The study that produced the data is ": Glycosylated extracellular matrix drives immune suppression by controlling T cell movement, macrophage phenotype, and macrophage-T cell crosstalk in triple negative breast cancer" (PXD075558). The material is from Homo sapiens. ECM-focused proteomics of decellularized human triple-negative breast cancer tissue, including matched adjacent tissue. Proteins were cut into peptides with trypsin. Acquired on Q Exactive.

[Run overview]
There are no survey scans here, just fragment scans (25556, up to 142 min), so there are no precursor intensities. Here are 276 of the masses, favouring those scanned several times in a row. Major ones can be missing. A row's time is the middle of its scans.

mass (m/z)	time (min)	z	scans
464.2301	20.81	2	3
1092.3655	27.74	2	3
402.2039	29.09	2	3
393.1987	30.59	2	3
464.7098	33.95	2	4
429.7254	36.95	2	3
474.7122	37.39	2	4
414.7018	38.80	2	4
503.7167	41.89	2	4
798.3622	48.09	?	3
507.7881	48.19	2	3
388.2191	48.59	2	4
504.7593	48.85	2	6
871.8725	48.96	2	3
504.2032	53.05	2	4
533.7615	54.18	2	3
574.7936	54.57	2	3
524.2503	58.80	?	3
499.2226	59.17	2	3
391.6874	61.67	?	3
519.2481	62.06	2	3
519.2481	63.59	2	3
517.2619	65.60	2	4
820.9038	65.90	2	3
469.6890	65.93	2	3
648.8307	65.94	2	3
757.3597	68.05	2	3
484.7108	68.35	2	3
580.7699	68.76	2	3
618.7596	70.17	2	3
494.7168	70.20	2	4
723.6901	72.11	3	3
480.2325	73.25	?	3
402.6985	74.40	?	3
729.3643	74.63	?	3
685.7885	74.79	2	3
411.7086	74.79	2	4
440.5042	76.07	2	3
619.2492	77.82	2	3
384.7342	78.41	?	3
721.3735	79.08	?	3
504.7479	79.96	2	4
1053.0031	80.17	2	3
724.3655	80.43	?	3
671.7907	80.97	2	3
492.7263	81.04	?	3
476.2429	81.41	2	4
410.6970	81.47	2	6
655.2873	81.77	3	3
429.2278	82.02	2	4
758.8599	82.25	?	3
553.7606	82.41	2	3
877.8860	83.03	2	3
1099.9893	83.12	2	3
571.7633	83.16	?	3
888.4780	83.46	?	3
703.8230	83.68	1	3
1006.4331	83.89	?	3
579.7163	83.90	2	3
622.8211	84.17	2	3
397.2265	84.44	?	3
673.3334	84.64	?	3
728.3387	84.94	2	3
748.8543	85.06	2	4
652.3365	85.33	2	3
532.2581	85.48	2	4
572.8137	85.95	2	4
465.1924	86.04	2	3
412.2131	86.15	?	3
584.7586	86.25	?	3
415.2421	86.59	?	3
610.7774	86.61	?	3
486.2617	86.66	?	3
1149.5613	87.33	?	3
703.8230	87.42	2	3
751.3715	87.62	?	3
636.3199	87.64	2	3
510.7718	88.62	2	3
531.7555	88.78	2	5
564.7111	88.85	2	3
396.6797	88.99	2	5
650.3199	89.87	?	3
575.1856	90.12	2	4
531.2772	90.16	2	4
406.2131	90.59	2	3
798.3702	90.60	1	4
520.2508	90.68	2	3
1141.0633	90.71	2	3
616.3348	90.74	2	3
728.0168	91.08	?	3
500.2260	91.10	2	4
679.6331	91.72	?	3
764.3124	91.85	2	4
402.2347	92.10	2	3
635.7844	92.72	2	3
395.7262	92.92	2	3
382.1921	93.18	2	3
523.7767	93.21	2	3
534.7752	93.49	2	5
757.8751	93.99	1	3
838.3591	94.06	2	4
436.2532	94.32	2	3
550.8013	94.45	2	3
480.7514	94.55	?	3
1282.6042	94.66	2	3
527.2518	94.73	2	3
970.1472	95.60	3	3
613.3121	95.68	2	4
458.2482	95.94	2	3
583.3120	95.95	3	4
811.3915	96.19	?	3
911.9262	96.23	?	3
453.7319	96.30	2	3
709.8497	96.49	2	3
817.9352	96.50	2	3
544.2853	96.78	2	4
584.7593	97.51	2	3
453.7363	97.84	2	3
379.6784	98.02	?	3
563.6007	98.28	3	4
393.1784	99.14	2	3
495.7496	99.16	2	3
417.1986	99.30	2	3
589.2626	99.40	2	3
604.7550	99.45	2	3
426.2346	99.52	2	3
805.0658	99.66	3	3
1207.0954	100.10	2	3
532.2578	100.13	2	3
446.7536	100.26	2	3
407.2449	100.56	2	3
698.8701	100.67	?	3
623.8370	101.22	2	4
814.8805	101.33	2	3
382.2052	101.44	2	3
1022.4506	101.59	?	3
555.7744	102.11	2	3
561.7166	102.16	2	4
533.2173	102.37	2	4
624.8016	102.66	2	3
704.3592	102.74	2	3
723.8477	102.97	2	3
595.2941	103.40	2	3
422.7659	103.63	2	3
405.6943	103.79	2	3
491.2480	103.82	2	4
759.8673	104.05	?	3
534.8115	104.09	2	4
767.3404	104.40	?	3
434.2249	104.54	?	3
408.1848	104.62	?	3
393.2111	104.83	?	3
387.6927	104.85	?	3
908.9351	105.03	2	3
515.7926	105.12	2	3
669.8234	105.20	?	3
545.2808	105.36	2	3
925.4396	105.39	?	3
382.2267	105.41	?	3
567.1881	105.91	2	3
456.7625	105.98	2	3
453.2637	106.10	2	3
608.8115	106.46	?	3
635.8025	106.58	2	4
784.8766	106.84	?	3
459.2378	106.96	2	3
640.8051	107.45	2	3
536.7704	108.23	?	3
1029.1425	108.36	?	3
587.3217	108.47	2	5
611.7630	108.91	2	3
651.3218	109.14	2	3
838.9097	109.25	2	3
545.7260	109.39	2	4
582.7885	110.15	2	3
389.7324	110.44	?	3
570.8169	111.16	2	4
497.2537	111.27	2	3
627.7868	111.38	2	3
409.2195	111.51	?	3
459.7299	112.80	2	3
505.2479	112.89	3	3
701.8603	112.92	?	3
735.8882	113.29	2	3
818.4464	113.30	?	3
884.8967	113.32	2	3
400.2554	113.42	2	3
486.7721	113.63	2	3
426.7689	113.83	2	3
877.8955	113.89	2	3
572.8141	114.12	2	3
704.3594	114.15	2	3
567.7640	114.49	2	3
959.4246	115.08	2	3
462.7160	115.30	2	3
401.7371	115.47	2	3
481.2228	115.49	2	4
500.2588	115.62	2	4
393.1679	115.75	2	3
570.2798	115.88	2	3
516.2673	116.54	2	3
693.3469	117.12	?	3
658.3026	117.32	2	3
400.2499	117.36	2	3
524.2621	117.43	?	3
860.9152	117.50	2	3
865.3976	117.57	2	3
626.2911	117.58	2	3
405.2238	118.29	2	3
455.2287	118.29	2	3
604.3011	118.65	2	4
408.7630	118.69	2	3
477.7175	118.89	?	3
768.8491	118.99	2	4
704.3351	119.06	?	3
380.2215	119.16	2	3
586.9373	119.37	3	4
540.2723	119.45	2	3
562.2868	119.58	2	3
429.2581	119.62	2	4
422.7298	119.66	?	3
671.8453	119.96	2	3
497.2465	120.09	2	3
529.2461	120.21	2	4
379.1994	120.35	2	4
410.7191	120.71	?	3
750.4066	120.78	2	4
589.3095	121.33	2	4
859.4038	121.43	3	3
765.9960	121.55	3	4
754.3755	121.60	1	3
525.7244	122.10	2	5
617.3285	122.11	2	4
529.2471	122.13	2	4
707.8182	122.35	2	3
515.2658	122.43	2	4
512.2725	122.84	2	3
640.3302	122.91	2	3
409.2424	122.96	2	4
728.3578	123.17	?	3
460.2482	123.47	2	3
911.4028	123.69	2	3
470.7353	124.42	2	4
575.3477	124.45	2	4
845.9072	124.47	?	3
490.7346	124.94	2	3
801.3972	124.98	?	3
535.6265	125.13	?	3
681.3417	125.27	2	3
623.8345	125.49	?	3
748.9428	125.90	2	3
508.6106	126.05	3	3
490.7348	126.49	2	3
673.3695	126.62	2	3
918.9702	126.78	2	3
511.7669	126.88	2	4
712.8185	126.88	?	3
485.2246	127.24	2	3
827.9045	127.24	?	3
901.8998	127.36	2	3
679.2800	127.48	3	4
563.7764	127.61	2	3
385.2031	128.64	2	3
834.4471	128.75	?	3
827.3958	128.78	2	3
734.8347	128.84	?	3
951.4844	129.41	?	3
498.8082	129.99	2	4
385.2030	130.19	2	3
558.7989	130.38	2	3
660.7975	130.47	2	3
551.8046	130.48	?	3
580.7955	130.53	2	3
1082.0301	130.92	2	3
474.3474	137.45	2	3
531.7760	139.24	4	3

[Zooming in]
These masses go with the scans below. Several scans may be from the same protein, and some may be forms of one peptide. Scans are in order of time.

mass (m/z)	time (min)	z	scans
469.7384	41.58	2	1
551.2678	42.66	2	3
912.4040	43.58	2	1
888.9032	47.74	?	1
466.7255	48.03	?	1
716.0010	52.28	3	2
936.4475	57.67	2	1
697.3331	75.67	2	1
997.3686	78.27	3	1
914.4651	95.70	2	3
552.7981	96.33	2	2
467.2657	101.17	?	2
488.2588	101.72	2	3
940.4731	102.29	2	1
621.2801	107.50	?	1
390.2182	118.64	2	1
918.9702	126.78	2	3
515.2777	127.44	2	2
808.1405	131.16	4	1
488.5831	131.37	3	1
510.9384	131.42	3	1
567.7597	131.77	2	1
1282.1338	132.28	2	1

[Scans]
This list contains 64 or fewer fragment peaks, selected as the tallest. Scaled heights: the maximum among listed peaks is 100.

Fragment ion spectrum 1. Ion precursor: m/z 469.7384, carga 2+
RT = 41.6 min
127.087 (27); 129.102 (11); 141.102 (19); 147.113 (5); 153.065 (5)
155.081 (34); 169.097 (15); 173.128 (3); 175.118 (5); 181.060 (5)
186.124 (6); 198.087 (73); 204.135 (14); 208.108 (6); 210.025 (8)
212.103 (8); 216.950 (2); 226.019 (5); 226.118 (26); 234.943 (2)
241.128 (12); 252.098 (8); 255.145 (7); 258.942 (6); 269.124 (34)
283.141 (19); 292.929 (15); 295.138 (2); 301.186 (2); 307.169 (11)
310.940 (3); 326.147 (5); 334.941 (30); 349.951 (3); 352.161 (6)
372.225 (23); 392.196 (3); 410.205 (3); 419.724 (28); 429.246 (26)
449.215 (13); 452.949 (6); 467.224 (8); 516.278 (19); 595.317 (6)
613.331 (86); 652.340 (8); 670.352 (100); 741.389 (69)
Assignment: [+43.0058]-GPAGPSGPAGK
Est. probability: 0.85
From: Collagen alpha-2(I) chain (COL1A2, P08123)
Marked peaks: 670.352 -> y8, 613.331 -> y7, 198.087 -> b2, 741.389 -> y9, 155.081 -> int GP, 269.124 -> b3, 419.724 -> y10 2+, 127.087 -> int GP-CO, 429.246 -> y5, 226.118 -> int PAG, 372.225 -> y4, 516.278 -> y6, 141.102 -> int PA-CO, 283.141 -> int GPAG, 169.097 -> int PA, 204.135 -> y2, 241.128 -> a3, 129.102 -> y1-H2O, 307.169 -> y7 2+, 467.224 -> int PAGPSG, 652.340 -> y8-H2O, 186.124 -> y2-H2O, 595.317 -> y7-H2O, 326.147 -> b4, 147.113 -> y1, 410.205 -> int PAGPS

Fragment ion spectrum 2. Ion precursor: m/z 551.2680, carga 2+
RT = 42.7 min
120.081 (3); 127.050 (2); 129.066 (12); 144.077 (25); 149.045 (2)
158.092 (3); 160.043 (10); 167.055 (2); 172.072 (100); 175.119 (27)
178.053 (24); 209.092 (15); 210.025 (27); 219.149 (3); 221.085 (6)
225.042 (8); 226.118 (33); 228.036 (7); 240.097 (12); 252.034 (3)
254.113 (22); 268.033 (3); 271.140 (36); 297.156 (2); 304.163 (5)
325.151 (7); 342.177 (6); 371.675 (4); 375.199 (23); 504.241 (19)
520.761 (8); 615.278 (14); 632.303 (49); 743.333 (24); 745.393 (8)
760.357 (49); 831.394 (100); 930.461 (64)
Assignment: [+43.0058]-QVAQQEAER
Est. probability: 0.85
From: Prohibitin 1 (PHB1, P35232)
Marked peaks: 172.072 -> b1, 831.394 -> y7, 930.461 -> y8, 632.303 -> y5, 760.357 -> y6, 271.140 -> b2, 175.119 -> y1, 144.077 -> a1, 743.333 -> y6-NH3, 375.199 -> y3, 254.113 -> b2-NH3, 504.241 -> y4, 615.278 -> y5-NH3, 325.151 -> b3-NH3, 342.177 -> b3, 304.163 -> y2, 371.675 -> y6-H2O 2+, 158.092 -> y1-NH3

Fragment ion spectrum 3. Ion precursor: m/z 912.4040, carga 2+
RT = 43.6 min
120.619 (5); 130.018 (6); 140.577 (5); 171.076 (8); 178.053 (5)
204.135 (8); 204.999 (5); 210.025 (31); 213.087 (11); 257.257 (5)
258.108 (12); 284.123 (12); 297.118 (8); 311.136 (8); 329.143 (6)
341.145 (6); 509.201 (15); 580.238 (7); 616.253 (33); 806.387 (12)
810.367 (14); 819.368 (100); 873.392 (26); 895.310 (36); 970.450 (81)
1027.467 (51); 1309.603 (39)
Assignment: GEP[+15.9949]GSAGPQGPP[+15.9949]GPSGEEGK
Est. probability: 0.35
From: Collagen alpha-2(I) chain (COL1A2, P08123), if the peptide is right
Marked peaks: 819.368 -> y18 2+, 970.450 -> y10, 1027.467 -> y11, 1309.603 -> y14, 873.392 -> y9, 810.367 -> y18-H2O 2+, 258.108 -> int P[+15.9949]GS, 171.076 -> int P[+15.9949]G, 204.135 -> y2, 329.143 -> int P[+15.9949]GSA

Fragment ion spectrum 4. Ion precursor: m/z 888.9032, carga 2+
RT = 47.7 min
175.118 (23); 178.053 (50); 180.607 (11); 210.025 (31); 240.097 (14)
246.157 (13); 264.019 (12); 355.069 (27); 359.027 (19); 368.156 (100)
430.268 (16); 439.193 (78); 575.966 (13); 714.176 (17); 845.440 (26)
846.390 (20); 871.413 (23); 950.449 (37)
Assignment: [-17.0265]-QQQAATSESSQSEASVR
Est. probability: 0.90
From: E3 ubiquitin-protein ligase HUWE1 (HUWE1, Q7Z6Z7)
Marked peaks: 368.156 -> b3, 439.193 -> b4, 950.449 -> y9, 175.118 -> y1, 846.390 -> y8-NH3, 240.097 -> b2

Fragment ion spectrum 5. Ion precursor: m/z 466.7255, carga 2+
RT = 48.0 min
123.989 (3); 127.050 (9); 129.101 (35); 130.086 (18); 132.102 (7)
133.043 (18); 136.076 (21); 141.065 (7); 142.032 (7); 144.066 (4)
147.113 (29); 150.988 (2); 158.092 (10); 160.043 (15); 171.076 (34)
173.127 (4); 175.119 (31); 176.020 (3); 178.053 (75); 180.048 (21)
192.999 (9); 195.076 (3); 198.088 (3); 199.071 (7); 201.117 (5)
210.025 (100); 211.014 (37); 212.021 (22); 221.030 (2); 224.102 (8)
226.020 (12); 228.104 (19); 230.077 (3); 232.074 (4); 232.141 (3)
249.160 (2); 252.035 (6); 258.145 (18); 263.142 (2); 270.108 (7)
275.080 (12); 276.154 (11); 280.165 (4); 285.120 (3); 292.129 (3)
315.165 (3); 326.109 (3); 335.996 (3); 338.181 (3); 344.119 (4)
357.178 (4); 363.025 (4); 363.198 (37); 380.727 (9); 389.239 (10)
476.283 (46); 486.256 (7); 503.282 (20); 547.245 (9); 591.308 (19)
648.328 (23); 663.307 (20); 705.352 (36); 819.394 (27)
Assignment: [+42.0106]-AGGGGDLSTR
Est. probability: 0.99
From: Nuclear autoantigen Sp-100 (SP100, P23497)
Marked peaks: 476.283 -> y4, 363.198 -> y3, 705.352 -> y7, 171.076 -> b2, 175.119 -> y1, 819.394 -> y9, 648.328 -> y6, 591.308 -> y5, 158.092 -> y1-NH3, 230.077 -> int GGD, 285.120 -> b4

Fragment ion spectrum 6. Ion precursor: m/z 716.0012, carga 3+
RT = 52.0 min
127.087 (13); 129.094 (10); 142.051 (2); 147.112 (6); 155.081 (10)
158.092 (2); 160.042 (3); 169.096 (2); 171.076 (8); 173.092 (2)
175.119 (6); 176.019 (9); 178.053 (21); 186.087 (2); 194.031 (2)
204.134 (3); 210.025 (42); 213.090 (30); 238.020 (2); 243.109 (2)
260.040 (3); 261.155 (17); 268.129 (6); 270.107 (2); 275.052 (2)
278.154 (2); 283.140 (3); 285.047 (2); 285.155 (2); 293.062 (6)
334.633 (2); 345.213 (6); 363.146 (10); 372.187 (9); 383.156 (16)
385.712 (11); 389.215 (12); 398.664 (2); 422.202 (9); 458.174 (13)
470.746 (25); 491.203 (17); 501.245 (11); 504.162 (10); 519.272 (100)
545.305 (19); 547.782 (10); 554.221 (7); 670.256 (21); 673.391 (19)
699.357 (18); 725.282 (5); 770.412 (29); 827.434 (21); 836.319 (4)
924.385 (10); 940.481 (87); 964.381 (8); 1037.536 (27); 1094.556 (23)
Assignment: GAP[+15.9949]GPDGNNGAQGPP[+15.9949]GPQGVQGGK
Est. probability: 0.45
Other candidates: GAPGP[+15.9949]DGNNGAQGPP[+15.9949]GPQGVQGGK (0.25)
The doubt is over which residue is modified.
From: Collagen alpha-2(I) chain (COL1A2, P08123), if the peptide is right
Marked peaks, taking the likeliest candidate: 519.272 -> y11 2+, 940.481 -> y10, 770.412 -> y8, 1037.536 -> y11, 470.746 -> y10 2+, 1094.556 -> y12, 827.434 -> y9, 545.305 -> y6, 261.155 -> y3, 383.156 -> int P[+15.9949]GPD, 127.087 -> int GP-CO, 389.215 -> y4, 385.712 -> y8 2+, 547.782 -> y12 2+, 155.081 -> int GP, 924.385 -> b11, 372.187 -> y4-NH3, 171.076 -> int P[+15.9949]G, 554.221 -> int P[+15.9949]GPDGN, 268.129 -> int P[+15.9949]GP, 147.112 -> y1, 836.319 -> b10-NH3, 204.134 -> y2, 283.140 -> int QGP, 186.087 -> int QG, 285.155 -> int QGV, 158.092 -> int QG-CO, 270.107 -> int GPD, 243.109 -> int NGA

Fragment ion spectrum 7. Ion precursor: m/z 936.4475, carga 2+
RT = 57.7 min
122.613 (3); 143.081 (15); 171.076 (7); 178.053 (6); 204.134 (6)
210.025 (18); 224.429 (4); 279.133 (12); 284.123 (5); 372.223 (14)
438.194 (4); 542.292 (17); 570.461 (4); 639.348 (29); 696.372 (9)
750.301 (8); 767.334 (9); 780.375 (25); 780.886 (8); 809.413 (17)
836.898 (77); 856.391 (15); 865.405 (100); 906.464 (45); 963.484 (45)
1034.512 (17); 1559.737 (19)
Assignment: VGPP[+15.9949]GSNGNP[+15.9949]GPP[+15.9949]GPPGPSGK
Est. probability: 0.35
From: Collagen alpha-1(II) chain (COL2A1, P02458), if the peptide is right
Marked peaks: 963.484 -> y11, 906.464 -> y10, 639.348 -> y7, 809.413 -> y9, 542.292 -> y6, 696.372 -> y8, 204.134 -> y2, 438.194 -> int P[+15.9949]GPP[+15.9949]G

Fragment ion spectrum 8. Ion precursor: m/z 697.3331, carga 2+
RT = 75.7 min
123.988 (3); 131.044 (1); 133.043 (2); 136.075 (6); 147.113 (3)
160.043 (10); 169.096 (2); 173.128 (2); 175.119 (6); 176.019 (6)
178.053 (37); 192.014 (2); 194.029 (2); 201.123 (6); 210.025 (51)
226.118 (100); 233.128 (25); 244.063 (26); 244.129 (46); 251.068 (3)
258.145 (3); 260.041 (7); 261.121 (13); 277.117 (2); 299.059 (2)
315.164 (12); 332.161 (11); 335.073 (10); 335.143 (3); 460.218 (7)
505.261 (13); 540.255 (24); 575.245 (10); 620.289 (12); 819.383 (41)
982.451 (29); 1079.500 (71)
Assignment: [+43.0058]-SLAPYAQDTQEK
Est. probability: 0.90
From: Apolipoprotein A-IV (APOA4, P06727)
Marked peaks: 226.118 -> b2-H2O, 1079.500 -> y9, 244.129 -> b2, 819.383 -> y7, 982.451 -> y8, 233.128 -> int PY-CO, 540.255 -> y9 2+, 261.121 -> int PY, 505.261 -> y4, 315.164 -> b3, 620.289 -> y5, 332.161 -> int APY, 575.245 -> int PYAQD, 460.218 -> int PYAQ, 136.075 -> imm. Y, 147.113 -> y1, 258.145 -> y2-H2O, 169.096 -> int AP, 131.044 -> b1

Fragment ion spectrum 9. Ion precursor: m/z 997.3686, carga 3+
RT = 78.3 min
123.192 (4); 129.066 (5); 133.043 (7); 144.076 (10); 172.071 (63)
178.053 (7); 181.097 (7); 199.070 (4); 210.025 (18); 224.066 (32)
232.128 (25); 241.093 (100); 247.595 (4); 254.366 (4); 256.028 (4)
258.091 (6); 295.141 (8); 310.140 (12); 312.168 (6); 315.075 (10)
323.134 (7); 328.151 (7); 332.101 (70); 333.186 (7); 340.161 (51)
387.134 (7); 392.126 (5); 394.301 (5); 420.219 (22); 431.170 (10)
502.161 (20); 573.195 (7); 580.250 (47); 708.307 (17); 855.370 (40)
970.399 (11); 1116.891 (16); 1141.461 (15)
Assignment: [+43.0058]-QC[+57.0215]VPTEPC[+57.0215]EDAEDDC[+57.0215]GNDFQC[+57.0215]STGR
Est. probability: 0.40
From: Complement component C9 (C9, P02748), if the peptide is right
Marked peaks: 332.101 -> b2, 172.071 -> b1, 580.250 -> y5, 855.370 -> b7, 420.219 -> y4, 502.161 -> int PC[+57.0215]ED, 708.307 -> y6, 1116.891 -> y19 2+, 1141.461 -> y10, 310.140 -> int PTE-H2O, 970.399 -> y8, 315.075 -> b2-NH3, 144.076 -> a1, 431.170 -> b3, 333.186 -> y3, 387.134 -> int EPC[+57.0215], 133.043 -> imm. C(cam), 328.151 -> int PTE, 573.195 -> int PC[+57.0215]EDA, 258.091 -> int PC[+57.0215]

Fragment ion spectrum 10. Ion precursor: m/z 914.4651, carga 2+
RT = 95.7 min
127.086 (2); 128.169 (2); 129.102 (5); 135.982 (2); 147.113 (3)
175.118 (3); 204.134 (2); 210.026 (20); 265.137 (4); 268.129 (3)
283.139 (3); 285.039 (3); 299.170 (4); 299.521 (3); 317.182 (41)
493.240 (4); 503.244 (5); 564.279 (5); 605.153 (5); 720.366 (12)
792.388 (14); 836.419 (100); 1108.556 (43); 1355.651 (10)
Assignment: VGPP[+15.9949]GPAGAP[+15.9949]GPAGPLGEP[+15.9949]GK
Est. probability: 0.30
From: Collagen alpha-2(V) chain (COL5A2, P05997), if the peptide is right
Marked peaks: 836.419 -> y19 2+, 1108.556 -> y12, 317.182 -> y3, 720.366 -> b9, 129.102 -> a2, 503.244 -> y5, 299.170 -> y3-H2O, 493.240 -> int PP[+15.9949]GPAG, 268.129 -> int GPP[+15.9949], 283.139 -> int GPAG, 147.113 -> y1, 204.134 -> y2

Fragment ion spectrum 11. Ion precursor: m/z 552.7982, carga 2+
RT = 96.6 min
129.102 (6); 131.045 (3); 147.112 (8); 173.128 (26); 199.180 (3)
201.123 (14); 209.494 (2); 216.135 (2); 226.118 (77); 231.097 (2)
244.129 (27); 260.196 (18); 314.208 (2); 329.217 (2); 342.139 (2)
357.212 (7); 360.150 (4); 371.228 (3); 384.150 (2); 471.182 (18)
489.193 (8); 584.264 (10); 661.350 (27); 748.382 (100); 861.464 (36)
Assignment: KDIVEASSQK
Est. probability: 0.50
From: Cap-specific mRNA (nucleoside-2'-O-)-methyltransferase 1 (CMTR1, Q8N1G2), if the peptide is right
Marked peaks: 748.382 -> y7, 226.118 -> b2-H2O, 861.464 -> y8, 244.129 -> b2, 147.112 -> y1, 357.212 -> b3, 129.102 -> y1-H2O, 329.217 -> a3, 216.135 -> a2

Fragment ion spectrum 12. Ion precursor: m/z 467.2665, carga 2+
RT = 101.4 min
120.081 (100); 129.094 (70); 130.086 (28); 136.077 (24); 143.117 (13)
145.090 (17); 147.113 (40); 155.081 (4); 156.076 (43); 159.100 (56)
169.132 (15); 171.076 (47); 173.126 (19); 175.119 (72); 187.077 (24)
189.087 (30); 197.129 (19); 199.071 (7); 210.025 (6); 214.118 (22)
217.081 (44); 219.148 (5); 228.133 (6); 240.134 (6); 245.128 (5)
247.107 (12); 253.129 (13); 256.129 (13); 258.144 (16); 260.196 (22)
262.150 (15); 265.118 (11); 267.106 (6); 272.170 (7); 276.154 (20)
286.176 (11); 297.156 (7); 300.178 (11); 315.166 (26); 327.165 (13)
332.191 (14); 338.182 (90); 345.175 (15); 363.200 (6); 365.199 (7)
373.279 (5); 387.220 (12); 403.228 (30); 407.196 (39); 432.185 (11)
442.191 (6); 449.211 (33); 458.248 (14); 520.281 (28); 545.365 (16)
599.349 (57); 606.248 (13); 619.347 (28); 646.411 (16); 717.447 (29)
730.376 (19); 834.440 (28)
Assignment: TDATTAIIK
Est. probability: 0.99
From: E3 ubiquitin-protein ligase HUWE1 (HUWE1, Q7Z6Z7)
Marked peaks: 217.081 -> b2, 147.113 -> y1, 189.087 -> a2, 717.447 -> y7, 130.086 -> y1-NH3, 260.196 -> y2, 545.365 -> y5, 646.411 -> y6, 199.071 -> b2-H2O, 373.279 -> y3

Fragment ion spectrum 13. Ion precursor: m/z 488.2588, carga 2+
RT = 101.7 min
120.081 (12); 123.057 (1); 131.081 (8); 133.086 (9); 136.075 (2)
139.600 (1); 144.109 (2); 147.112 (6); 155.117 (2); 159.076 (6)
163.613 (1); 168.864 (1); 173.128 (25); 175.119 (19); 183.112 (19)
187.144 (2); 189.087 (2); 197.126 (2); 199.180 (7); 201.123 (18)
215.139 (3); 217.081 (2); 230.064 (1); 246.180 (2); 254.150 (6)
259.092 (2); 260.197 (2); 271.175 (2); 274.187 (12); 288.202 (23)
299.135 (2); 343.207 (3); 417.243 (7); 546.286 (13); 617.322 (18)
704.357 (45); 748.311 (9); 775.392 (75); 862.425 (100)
Assignment: ISASAEELR
Est. probability: 0.99
From: Apolipoprotein A-IV (APOA4, P06727)
Marked peaks: 862.425 -> y8, 775.392 -> y7, 704.357 -> y6, 173.128 -> a2, 288.202 -> y2, 183.112 -> b2-H2O, 175.119 -> y1, 201.123 -> b2, 617.322 -> y5, 546.286 -> y4, 131.081 -> int SA-CO, 417.243 -> y3, 254.150 -> b3-H2O, 159.076 -> int SA, 271.175 -> y2-NH3, 259.092 -> int EE

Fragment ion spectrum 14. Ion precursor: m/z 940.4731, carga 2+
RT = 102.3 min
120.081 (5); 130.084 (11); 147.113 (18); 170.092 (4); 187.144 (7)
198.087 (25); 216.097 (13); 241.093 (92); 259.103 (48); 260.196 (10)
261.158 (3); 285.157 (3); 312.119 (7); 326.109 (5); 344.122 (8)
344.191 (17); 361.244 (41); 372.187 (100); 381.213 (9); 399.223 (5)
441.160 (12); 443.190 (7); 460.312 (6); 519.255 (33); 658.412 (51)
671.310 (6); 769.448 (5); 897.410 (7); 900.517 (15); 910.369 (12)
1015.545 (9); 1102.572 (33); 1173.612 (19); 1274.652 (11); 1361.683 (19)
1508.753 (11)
Assignment: [+43.0058]-SQIFSTASDNQPTVTIK
Est. probability: 0.90
From: Endoplasmic reticulum chaperone BiP (HSPA5, P11021)
Marked peaks: 372.187 -> b3, 241.093 -> b2-H2O, 658.412 -> y6, 259.103 -> b2, 361.244 -> y3, 1102.572 -> y10, 519.255 -> b4, 1361.683 -> y13, 1173.612 -> y11, 147.113 -> y1, 344.191 -> a3, 900.517 -> y8, 1274.652 -> y12, 130.084 -> y1-NH3, 1508.753 -> y14, 260.196 -> y2, 1015.545 -> y9, 460.312 -> y4, 769.448 -> y7-NH3, 399.223 -> int PTVT, 120.081 -> imm. F, 261.158 -> int IF

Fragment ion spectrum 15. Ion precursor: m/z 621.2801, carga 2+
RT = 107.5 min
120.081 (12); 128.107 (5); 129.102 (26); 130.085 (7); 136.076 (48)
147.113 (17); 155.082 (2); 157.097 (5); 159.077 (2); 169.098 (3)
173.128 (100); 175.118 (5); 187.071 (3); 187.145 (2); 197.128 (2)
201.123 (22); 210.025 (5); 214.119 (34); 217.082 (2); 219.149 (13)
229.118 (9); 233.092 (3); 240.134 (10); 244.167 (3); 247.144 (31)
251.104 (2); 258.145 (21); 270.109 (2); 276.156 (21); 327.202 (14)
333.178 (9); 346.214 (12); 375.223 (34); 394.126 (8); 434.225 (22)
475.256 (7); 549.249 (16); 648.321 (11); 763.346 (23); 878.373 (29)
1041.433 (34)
Assignment: SLYDDVDTGEK
Est. probability: 0.99
From: Collagen alpha-1(XII) chain (COL12A1, Q99715)
Marked peaks: 173.128 -> a2, 136.076 -> imm. Y, 1041.433 -> y9, 878.373 -> y8, 129.102 -> y1-H2O, 763.346 -> y7, 201.123 -> b2, 434.225 -> y4, 258.145 -> y2-H2O, 276.156 -> y2, 147.113 -> y1, 549.249 -> y5, 648.321 -> y6, 333.178 -> y3, 394.126 -> int YDD, 130.085 -> y1-NH3, 187.071 -> int GE, 159.077 -> int TG, 217.082 -> int DT

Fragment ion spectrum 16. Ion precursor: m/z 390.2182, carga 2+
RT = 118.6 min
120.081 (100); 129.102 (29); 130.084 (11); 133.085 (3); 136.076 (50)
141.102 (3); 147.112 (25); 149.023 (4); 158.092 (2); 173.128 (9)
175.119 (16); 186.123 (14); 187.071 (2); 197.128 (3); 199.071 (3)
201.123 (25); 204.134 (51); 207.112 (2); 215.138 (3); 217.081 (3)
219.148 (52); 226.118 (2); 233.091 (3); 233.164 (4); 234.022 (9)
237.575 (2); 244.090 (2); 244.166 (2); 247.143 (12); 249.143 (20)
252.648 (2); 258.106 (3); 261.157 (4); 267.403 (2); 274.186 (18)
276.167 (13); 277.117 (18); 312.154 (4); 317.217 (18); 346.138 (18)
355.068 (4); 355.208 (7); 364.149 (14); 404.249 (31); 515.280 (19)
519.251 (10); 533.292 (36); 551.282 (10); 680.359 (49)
Assignment: VFESIGK
Est. probability: 0.99
From: Prohibitin 1 (PHB1, P35232)
Marked peaks: 120.081 -> imm. F, 219.148 -> a2, 204.134 -> y2, 680.359 -> y6, 533.292 -> y5, 404.249 -> y4, 129.102 -> y1-H2O, 147.112 -> y1, 201.123 -> int SI, 515.280 -> y5-H2O, 317.217 -> y3, 346.138 -> int FES-H2O, 277.117 -> int FE, 364.149 -> int FES, 186.123 -> y2-H2O, 247.143 -> b2, 130.084 -> y1-NH3, 173.128 -> int SI-CO, 217.081 -> int ES, 199.071 -> int ES-H2O

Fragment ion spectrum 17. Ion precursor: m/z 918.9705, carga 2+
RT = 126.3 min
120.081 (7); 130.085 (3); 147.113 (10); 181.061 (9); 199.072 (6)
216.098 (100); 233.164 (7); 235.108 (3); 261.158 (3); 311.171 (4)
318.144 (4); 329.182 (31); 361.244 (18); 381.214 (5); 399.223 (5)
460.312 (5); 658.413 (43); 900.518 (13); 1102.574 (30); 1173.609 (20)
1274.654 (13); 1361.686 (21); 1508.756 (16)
Against scan 14, the neutral mass is about 43.01 Da lighter. Shared peaks include that scan's y4, y6, y8, y10, y11, y12, y13 and y14. Shifted by that mass: that scan's b2 to 216.098, b3 to 329.182.
Assignment: SQIFSTASDNQPTVTIK
Est. probability: 0.99
From: Endoplasmic reticulum chaperone BiP (HSPA5, P11021)
Marked peaks: 216.098 -> b2, 658.413 -> y6, 329.182 -> b3, 1102.574 -> y10, 1361.686 -> y13, 1173.609 -> y11, 361.244 -> y3, 1508.756 -> y14, 900.518 -> y8, 1274.654 -> y12, 147.113 -> y1, 120.081 -> imm. F, 233.164 -> int IF-CO, 199.072 -> b2-NH3, 399.223 -> int PTVT, 460.312 -> y4, 311.171 -> b3-H2O, 261.158 -> int IF, 130.085 -> y1-NH3, 235.108 -> int FS

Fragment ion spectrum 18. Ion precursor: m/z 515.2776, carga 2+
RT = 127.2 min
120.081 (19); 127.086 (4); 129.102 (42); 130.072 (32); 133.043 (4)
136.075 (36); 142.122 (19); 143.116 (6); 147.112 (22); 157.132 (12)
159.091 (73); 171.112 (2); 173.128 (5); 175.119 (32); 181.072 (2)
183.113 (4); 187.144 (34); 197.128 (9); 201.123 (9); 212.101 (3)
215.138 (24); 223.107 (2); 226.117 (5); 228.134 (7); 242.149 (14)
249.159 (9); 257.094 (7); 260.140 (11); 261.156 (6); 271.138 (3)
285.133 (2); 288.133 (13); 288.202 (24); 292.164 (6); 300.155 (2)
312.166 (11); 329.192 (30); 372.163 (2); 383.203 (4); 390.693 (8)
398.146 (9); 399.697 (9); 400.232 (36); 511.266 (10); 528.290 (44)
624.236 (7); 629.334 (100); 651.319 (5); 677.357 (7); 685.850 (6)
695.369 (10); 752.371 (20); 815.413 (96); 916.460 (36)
Assignment: ITWTQAPGR
Est. probability: 0.99
From: Collagen alpha-1(XII) chain (COL12A1, Q99715)
Marked peaks: 629.334 -> y6, 815.413 -> y7, 159.091 -> imm. W, 528.290 -> y5, 916.460 -> y8, 400.232 -> y4, 187.144 -> a2, 175.119 -> y1, 329.192 -> y3, 215.138 -> b2, 288.133 -> int TW, 260.140 -> int TW-CO, 312.166 -> y3-NH3, 511.266 -> y5-NH3, 197.128 -> b2-H2O, 399.697 -> y7-NH3 2+, 226.117 -> int APG, 383.203 -> b3-H2O

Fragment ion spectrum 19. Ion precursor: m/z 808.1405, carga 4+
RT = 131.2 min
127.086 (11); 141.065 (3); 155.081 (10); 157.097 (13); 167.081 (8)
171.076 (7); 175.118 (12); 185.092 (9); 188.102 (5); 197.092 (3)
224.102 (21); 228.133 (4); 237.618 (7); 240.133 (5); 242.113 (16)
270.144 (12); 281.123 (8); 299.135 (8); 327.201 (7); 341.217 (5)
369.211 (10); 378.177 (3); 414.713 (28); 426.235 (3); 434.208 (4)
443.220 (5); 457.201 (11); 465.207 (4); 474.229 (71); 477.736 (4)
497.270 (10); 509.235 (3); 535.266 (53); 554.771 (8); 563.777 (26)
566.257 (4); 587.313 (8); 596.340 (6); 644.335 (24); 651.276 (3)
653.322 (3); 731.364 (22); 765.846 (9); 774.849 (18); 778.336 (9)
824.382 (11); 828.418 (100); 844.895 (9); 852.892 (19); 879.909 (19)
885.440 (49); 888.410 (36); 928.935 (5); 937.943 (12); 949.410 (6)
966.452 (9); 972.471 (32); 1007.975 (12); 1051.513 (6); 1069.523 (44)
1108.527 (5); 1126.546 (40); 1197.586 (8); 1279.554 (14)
Assignment: GPSGPP[+15.9949]GP[+15.9949]DGNKGEP[+15.9949]GVVGAVGTAGPSGPSGLP[+15.9949]GER
Est. probability: 0.70
From: Collagen alpha-2(I) chain (COL1A2, P08123), if the peptide is right
Marked peaks: 828.418 -> y8, 474.229 -> y4, 535.266 -> y11 2+, 885.440 -> y9, 1069.523 -> y11, 1126.546 -> y12, 888.410 -> b20 2+, 972.471 -> y10, 414.713 -> y8 2+, 563.777 -> y12 2+, 644.335 -> y6, 731.364 -> y7, 224.102 -> b3-H2O, 852.892 -> b19 2+, 774.849 -> b17 2+, 242.113 -> b3, 1279.554 -> b14, 157.097 -> int GV, 937.943 -> b21 2+, 270.144 -> int P[+15.9949]GV, 1007.975 -> b23-H2O 2+, 175.118 -> y1, 127.086 -> a2, 824.382 -> b18 2+, 457.201 -> y4-NH3, 155.081 -> b2, 369.211 -> int P[+15.9949]GVV, 497.270 -> int P[+15.9949]GVVGA, 765.846 -> b17-H2O 2+, 185.092 -> int PS, 966.452 -> b22 2+, 167.081 -> int PS-H2O, 281.123 -> b4-H2O, 554.771 -> y12-H2O 2+, 1197.586 -> y13, 299.135 -> b4, 587.313 -> y5, 237.618 -> y4 2+, 171.076 -> int P[+15.9949]G, 327.201 -> int VVGA, 1051.513 -> y11-H2O, 1108.527 -> y12-H2O, 928.935 -> b21-H2O 2+, 443.220 -> y9 2+, 566.257 -> b7, 477.736 -> y10-H2O 2+, 228.133 -> int VGA, 378.177 -> b5-H2O, 426.235 -> int P[+15.9949]GVVG, 509.235 -> b6

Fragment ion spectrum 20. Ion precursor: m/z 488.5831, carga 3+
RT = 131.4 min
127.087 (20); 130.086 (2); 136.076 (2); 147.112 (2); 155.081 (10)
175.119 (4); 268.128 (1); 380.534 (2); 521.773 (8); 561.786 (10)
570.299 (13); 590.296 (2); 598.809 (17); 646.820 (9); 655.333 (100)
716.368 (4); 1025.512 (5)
Assignment: GPP[+15.9949]GPP[+15.9949]GRP[+15.9949]GNSGIR
Est. probability: 0.40
From: Collagen alpha-1(XII) chain (COL12A1, Q99715), if the peptide is right
Marked peaks: 655.333 -> y13 2+, 127.087 -> a2, 598.809 -> y12 2+, 570.299 -> y11 2+, 561.786 -> y11-NH3 2+, 155.081 -> b2, 646.820 -> y13-NH3 2+, 521.773 -> y10 2+, 1025.512 -> y10-NH3, 175.119 -> y1, 716.368 -> y7, 590.296 -> y12-NH3 2+, 268.128 -> b3

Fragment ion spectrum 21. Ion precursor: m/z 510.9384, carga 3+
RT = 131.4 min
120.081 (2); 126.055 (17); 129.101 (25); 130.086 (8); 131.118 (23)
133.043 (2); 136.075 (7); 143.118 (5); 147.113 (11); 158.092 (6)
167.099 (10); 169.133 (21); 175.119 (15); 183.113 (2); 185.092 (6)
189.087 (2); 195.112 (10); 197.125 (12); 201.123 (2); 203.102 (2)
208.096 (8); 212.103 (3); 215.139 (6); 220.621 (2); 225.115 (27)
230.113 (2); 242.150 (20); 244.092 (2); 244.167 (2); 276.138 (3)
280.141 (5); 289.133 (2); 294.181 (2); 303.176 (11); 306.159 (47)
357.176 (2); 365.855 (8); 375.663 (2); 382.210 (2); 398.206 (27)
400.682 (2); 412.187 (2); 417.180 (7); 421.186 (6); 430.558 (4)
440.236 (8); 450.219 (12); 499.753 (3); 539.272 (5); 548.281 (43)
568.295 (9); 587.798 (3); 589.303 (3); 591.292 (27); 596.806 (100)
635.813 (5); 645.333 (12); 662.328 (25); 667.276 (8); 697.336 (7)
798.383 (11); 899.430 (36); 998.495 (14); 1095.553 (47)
Assignment: LQPPPVTTEQHGAR
Est. probability: 0.99
From: Tapasin (TAPBP, O15533)
Marked peaks: 596.806 -> y11 2+, 1095.553 -> y10, 548.281 -> y10 2+, 899.430 -> y8, 398.206 -> y11 3+, 242.150 -> b2, 175.119 -> y1, 998.495 -> y9, 645.333 -> y12 2+, 450.219 -> y8 2+, 303.176 -> y3, 798.383 -> y7, 195.112 -> int PP, 568.295 -> y5, 440.236 -> y4, 697.336 -> y6, 158.092 -> y1-NH3, 185.092 -> int TT-H2O, 539.272 -> y10-H2O 2+, 430.558 -> y12 3+, 587.798 -> y11-H2O 2+, 499.753 -> y9 2+, 276.138 -> y5-NH3 2+, 220.621 -> y4 2+, 201.123 -> int VT, 183.113 -> int VT-H2O, 294.181 -> int PPV, 203.102 -> int TT

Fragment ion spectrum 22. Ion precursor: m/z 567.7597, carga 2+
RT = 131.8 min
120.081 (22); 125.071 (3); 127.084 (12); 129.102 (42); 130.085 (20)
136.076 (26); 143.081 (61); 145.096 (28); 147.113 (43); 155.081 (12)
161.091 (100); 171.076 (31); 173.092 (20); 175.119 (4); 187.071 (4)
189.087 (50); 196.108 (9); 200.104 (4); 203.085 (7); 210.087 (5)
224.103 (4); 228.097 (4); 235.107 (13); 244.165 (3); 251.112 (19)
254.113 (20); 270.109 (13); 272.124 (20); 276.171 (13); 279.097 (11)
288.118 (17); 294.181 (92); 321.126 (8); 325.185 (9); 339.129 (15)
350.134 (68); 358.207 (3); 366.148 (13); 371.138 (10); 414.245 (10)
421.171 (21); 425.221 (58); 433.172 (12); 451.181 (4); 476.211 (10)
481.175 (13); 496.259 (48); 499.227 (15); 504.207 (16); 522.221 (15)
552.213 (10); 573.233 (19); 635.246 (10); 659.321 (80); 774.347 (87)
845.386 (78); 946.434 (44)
Assignment: TSTADYAMFK
Est. probability: 0.99
From: Fibrinogen gamma chain (FGG, P02679)
Marked peaks: 161.091 -> a2, 294.181 -> y2, 774.347 -> y6, 659.321 -> y5, 845.386 -> y7, 350.134 -> int ADY, 425.221 -> y3, 189.087 -> b2, 496.259 -> y4, 946.434 -> y8, 147.113 -> y1, 129.102 -> y1-H2O, 171.076 -> b2-H2O, 145.096 -> int TA-CO, 136.076 -> imm. Y, 120.081 -> imm. F, 421.171 -> int ADYA, 272.124 -> b3-H2O, 173.092 -> int TA, 130.085 -> y1-NH3, 288.118 -> int TAD, 276.171 -> y2-H2O, 481.175 -> int DYAM, 270.109 -> int TAD-H2O, 235.107 -> int YA, 366.148 -> int YAM, 155.081 -> int TA-H2O, 279.097 -> int DY, 203.085 -> int AM, 187.071 -> int AD, 451.181 -> int TADY

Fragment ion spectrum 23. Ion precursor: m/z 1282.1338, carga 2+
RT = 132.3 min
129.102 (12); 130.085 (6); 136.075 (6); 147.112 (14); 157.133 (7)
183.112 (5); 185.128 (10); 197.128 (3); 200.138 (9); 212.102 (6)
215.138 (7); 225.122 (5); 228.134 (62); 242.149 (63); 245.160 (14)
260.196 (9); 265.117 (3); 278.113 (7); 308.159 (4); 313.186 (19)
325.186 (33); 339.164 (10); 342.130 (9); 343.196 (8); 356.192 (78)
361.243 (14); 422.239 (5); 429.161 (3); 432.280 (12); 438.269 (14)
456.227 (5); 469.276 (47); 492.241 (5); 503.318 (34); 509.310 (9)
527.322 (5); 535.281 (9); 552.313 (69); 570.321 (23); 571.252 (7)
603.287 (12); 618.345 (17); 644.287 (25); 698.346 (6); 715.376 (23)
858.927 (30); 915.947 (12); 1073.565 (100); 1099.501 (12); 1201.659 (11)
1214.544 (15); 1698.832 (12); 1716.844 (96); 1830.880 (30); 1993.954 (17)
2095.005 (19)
Assignment: [+43.0058]-AIQLTYNPDESSKPNMIDAATLK
Est. probability: 0.90
From: Fibrinogen gamma chain (FGG, P02679)
Marked peaks: 1073.565 -> y10, 1716.844 -> y16, 356.192 -> b3, 552.313 -> b5-H2O, 242.149 -> int IQ, 228.134 -> b2, 469.276 -> b4, 503.318 -> y5, 325.186 -> int QLT-H2O, 1830.880 -> y17, 858.927 -> y16 2+, 644.287 -> int PDESSK, 570.321 -> b5, 715.376 -> b6-H2O, 313.186 -> int SKP, 2095.005 -> y19, 1993.954 -> y18, 618.345 -> y6, 361.243 -> y3, 147.112 -> y1, 915.947 -> y17 2+, 129.102 -> y1-H2O, 1698.832 -> y16-H2O, 432.280 -> y4, 1201.659 -> y11, 339.164 -> b3-NH3, 342.130 -> int PDE, 260.196 -> y2, 200.138 -> a2, 343.196 -> int QLT, 571.252 -> int PNMID, 278.113 -> int YN, 215.138 -> int LT, 212.102 -> int NP, 136.075 -> imm. Y, 130.085 -> y1-NH3, 456.227 -> int PNMI, 492.241 -> int LTYN, 429.161 -> int PDES, 197.128 -> int LT-H2O, 265.117 -> int TY

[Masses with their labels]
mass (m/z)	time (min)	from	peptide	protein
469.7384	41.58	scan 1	[+43.0058]-GPAGPSGPAGK	COL1A2
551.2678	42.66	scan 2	[+43.0058]-QVAQQEAER	PHB1
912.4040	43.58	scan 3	GEP[+15.9949]GSAGPQGPP[+15.9949]GPSGEEGK (only a guess)	COL1A2, if the peptide is right
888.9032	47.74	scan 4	[-17.0265]-QQQAATSESSQSEASVR	HUWE1
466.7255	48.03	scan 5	[+42.0106]-AGGGGDLSTR	SP100
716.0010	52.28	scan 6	GAP[+15.9949]GPDGNNGAQGPP[+15.9949]GPQGVQGGK (only a guess)	COL1A2, if the peptide is right
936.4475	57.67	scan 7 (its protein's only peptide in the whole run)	VGPP[+15.9949]GSNGNP[+15.9949]GPP[+15.9949]GPPGPSGK (only a guess)	COL2A1, if the peptide is right (rests on one peptide)
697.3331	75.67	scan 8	[+43.0058]-SLAPYAQDTQEK	APOA4
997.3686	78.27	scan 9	[+43.0058]-QC[+57.0215]VPTEPC[+57.0215]EDAEDDC[+57.0215]GNDFQC[+57.0215]STGR (only a guess)	C9, if the peptide is right
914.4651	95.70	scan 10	VGPP[+15.9949]GPAGAP[+15.9949]GPAGPLGEP[+15.9949]GK (only a guess)	COL5A2, if the peptide is right
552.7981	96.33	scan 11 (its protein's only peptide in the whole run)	KDIVEASSQK (only a guess)	CMTR1, if the peptide is right (rests on one peptide)
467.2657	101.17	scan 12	TDATTAIIK	HUWE1
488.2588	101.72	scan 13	ISASAEELR	APOA4
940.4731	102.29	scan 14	[+43.0058]-SQIFSTASDNQPTVTIK	HSPA5
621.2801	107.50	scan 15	SLYDDVDTGEK	COL12A1
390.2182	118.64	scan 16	VFESIGK	PHB1
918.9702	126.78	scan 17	SQIFSTASDNQPTVTIK	HSPA5
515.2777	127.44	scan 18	ITWTQAPGR	COL12A1
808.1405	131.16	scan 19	GPSGPP[+15.9949]GP[+15.9949]DGNKGEP[+15.9949]GVVGAVGTAGPSGPSGLP[+15.9949]GER (uncertain)	COL1A2, if the peptide is right
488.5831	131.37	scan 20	GPP[+15.9949]GPP[+15.9949]GRP[+15.9949]GNSGIR (only a guess)	COL12A1, if the peptide is right
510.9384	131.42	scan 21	LQPPPVTTEQHGAR	TAPBP
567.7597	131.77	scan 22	TSTADYAMFK	FGG
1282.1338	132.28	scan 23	[+43.0058]-AIQLTYNPDESSKPNMIDAATLK	FGG

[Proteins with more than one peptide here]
- Scans 2 and 16: 2 peptides of Prohibitin 1 (PHB1, P35232). These scans cover residues 5-11 and 187-195 of its 272 residues.
- Scans 4 and 12: 2 peptides of E3 ubiquitin-protein ligase HUWE1 (HUWE1, Q7Z6Z7). These scans cover residues 675-683 and 3788-3804 of its 4374 residues.
- Scans 8 and 13: 2 peptides of Apolipoprotein A-IV (APOA4, P06727). These scans cover residues 222-233 and 256-264 of its 396 residues.
- Scans 15 and 18: 2 peptides of Collagen alpha-1(XII) chain (COL12A1, Q99715). These scans cover residues 741-749 and 941-951 of its 3063 residues. Scan 20 may belong here too.
- Scans 22 and 23: 2 peptides of Fibrinogen gamma chain (FGG, P02679). These scans cover residues 89-111 and 283-292 of its 453 residues.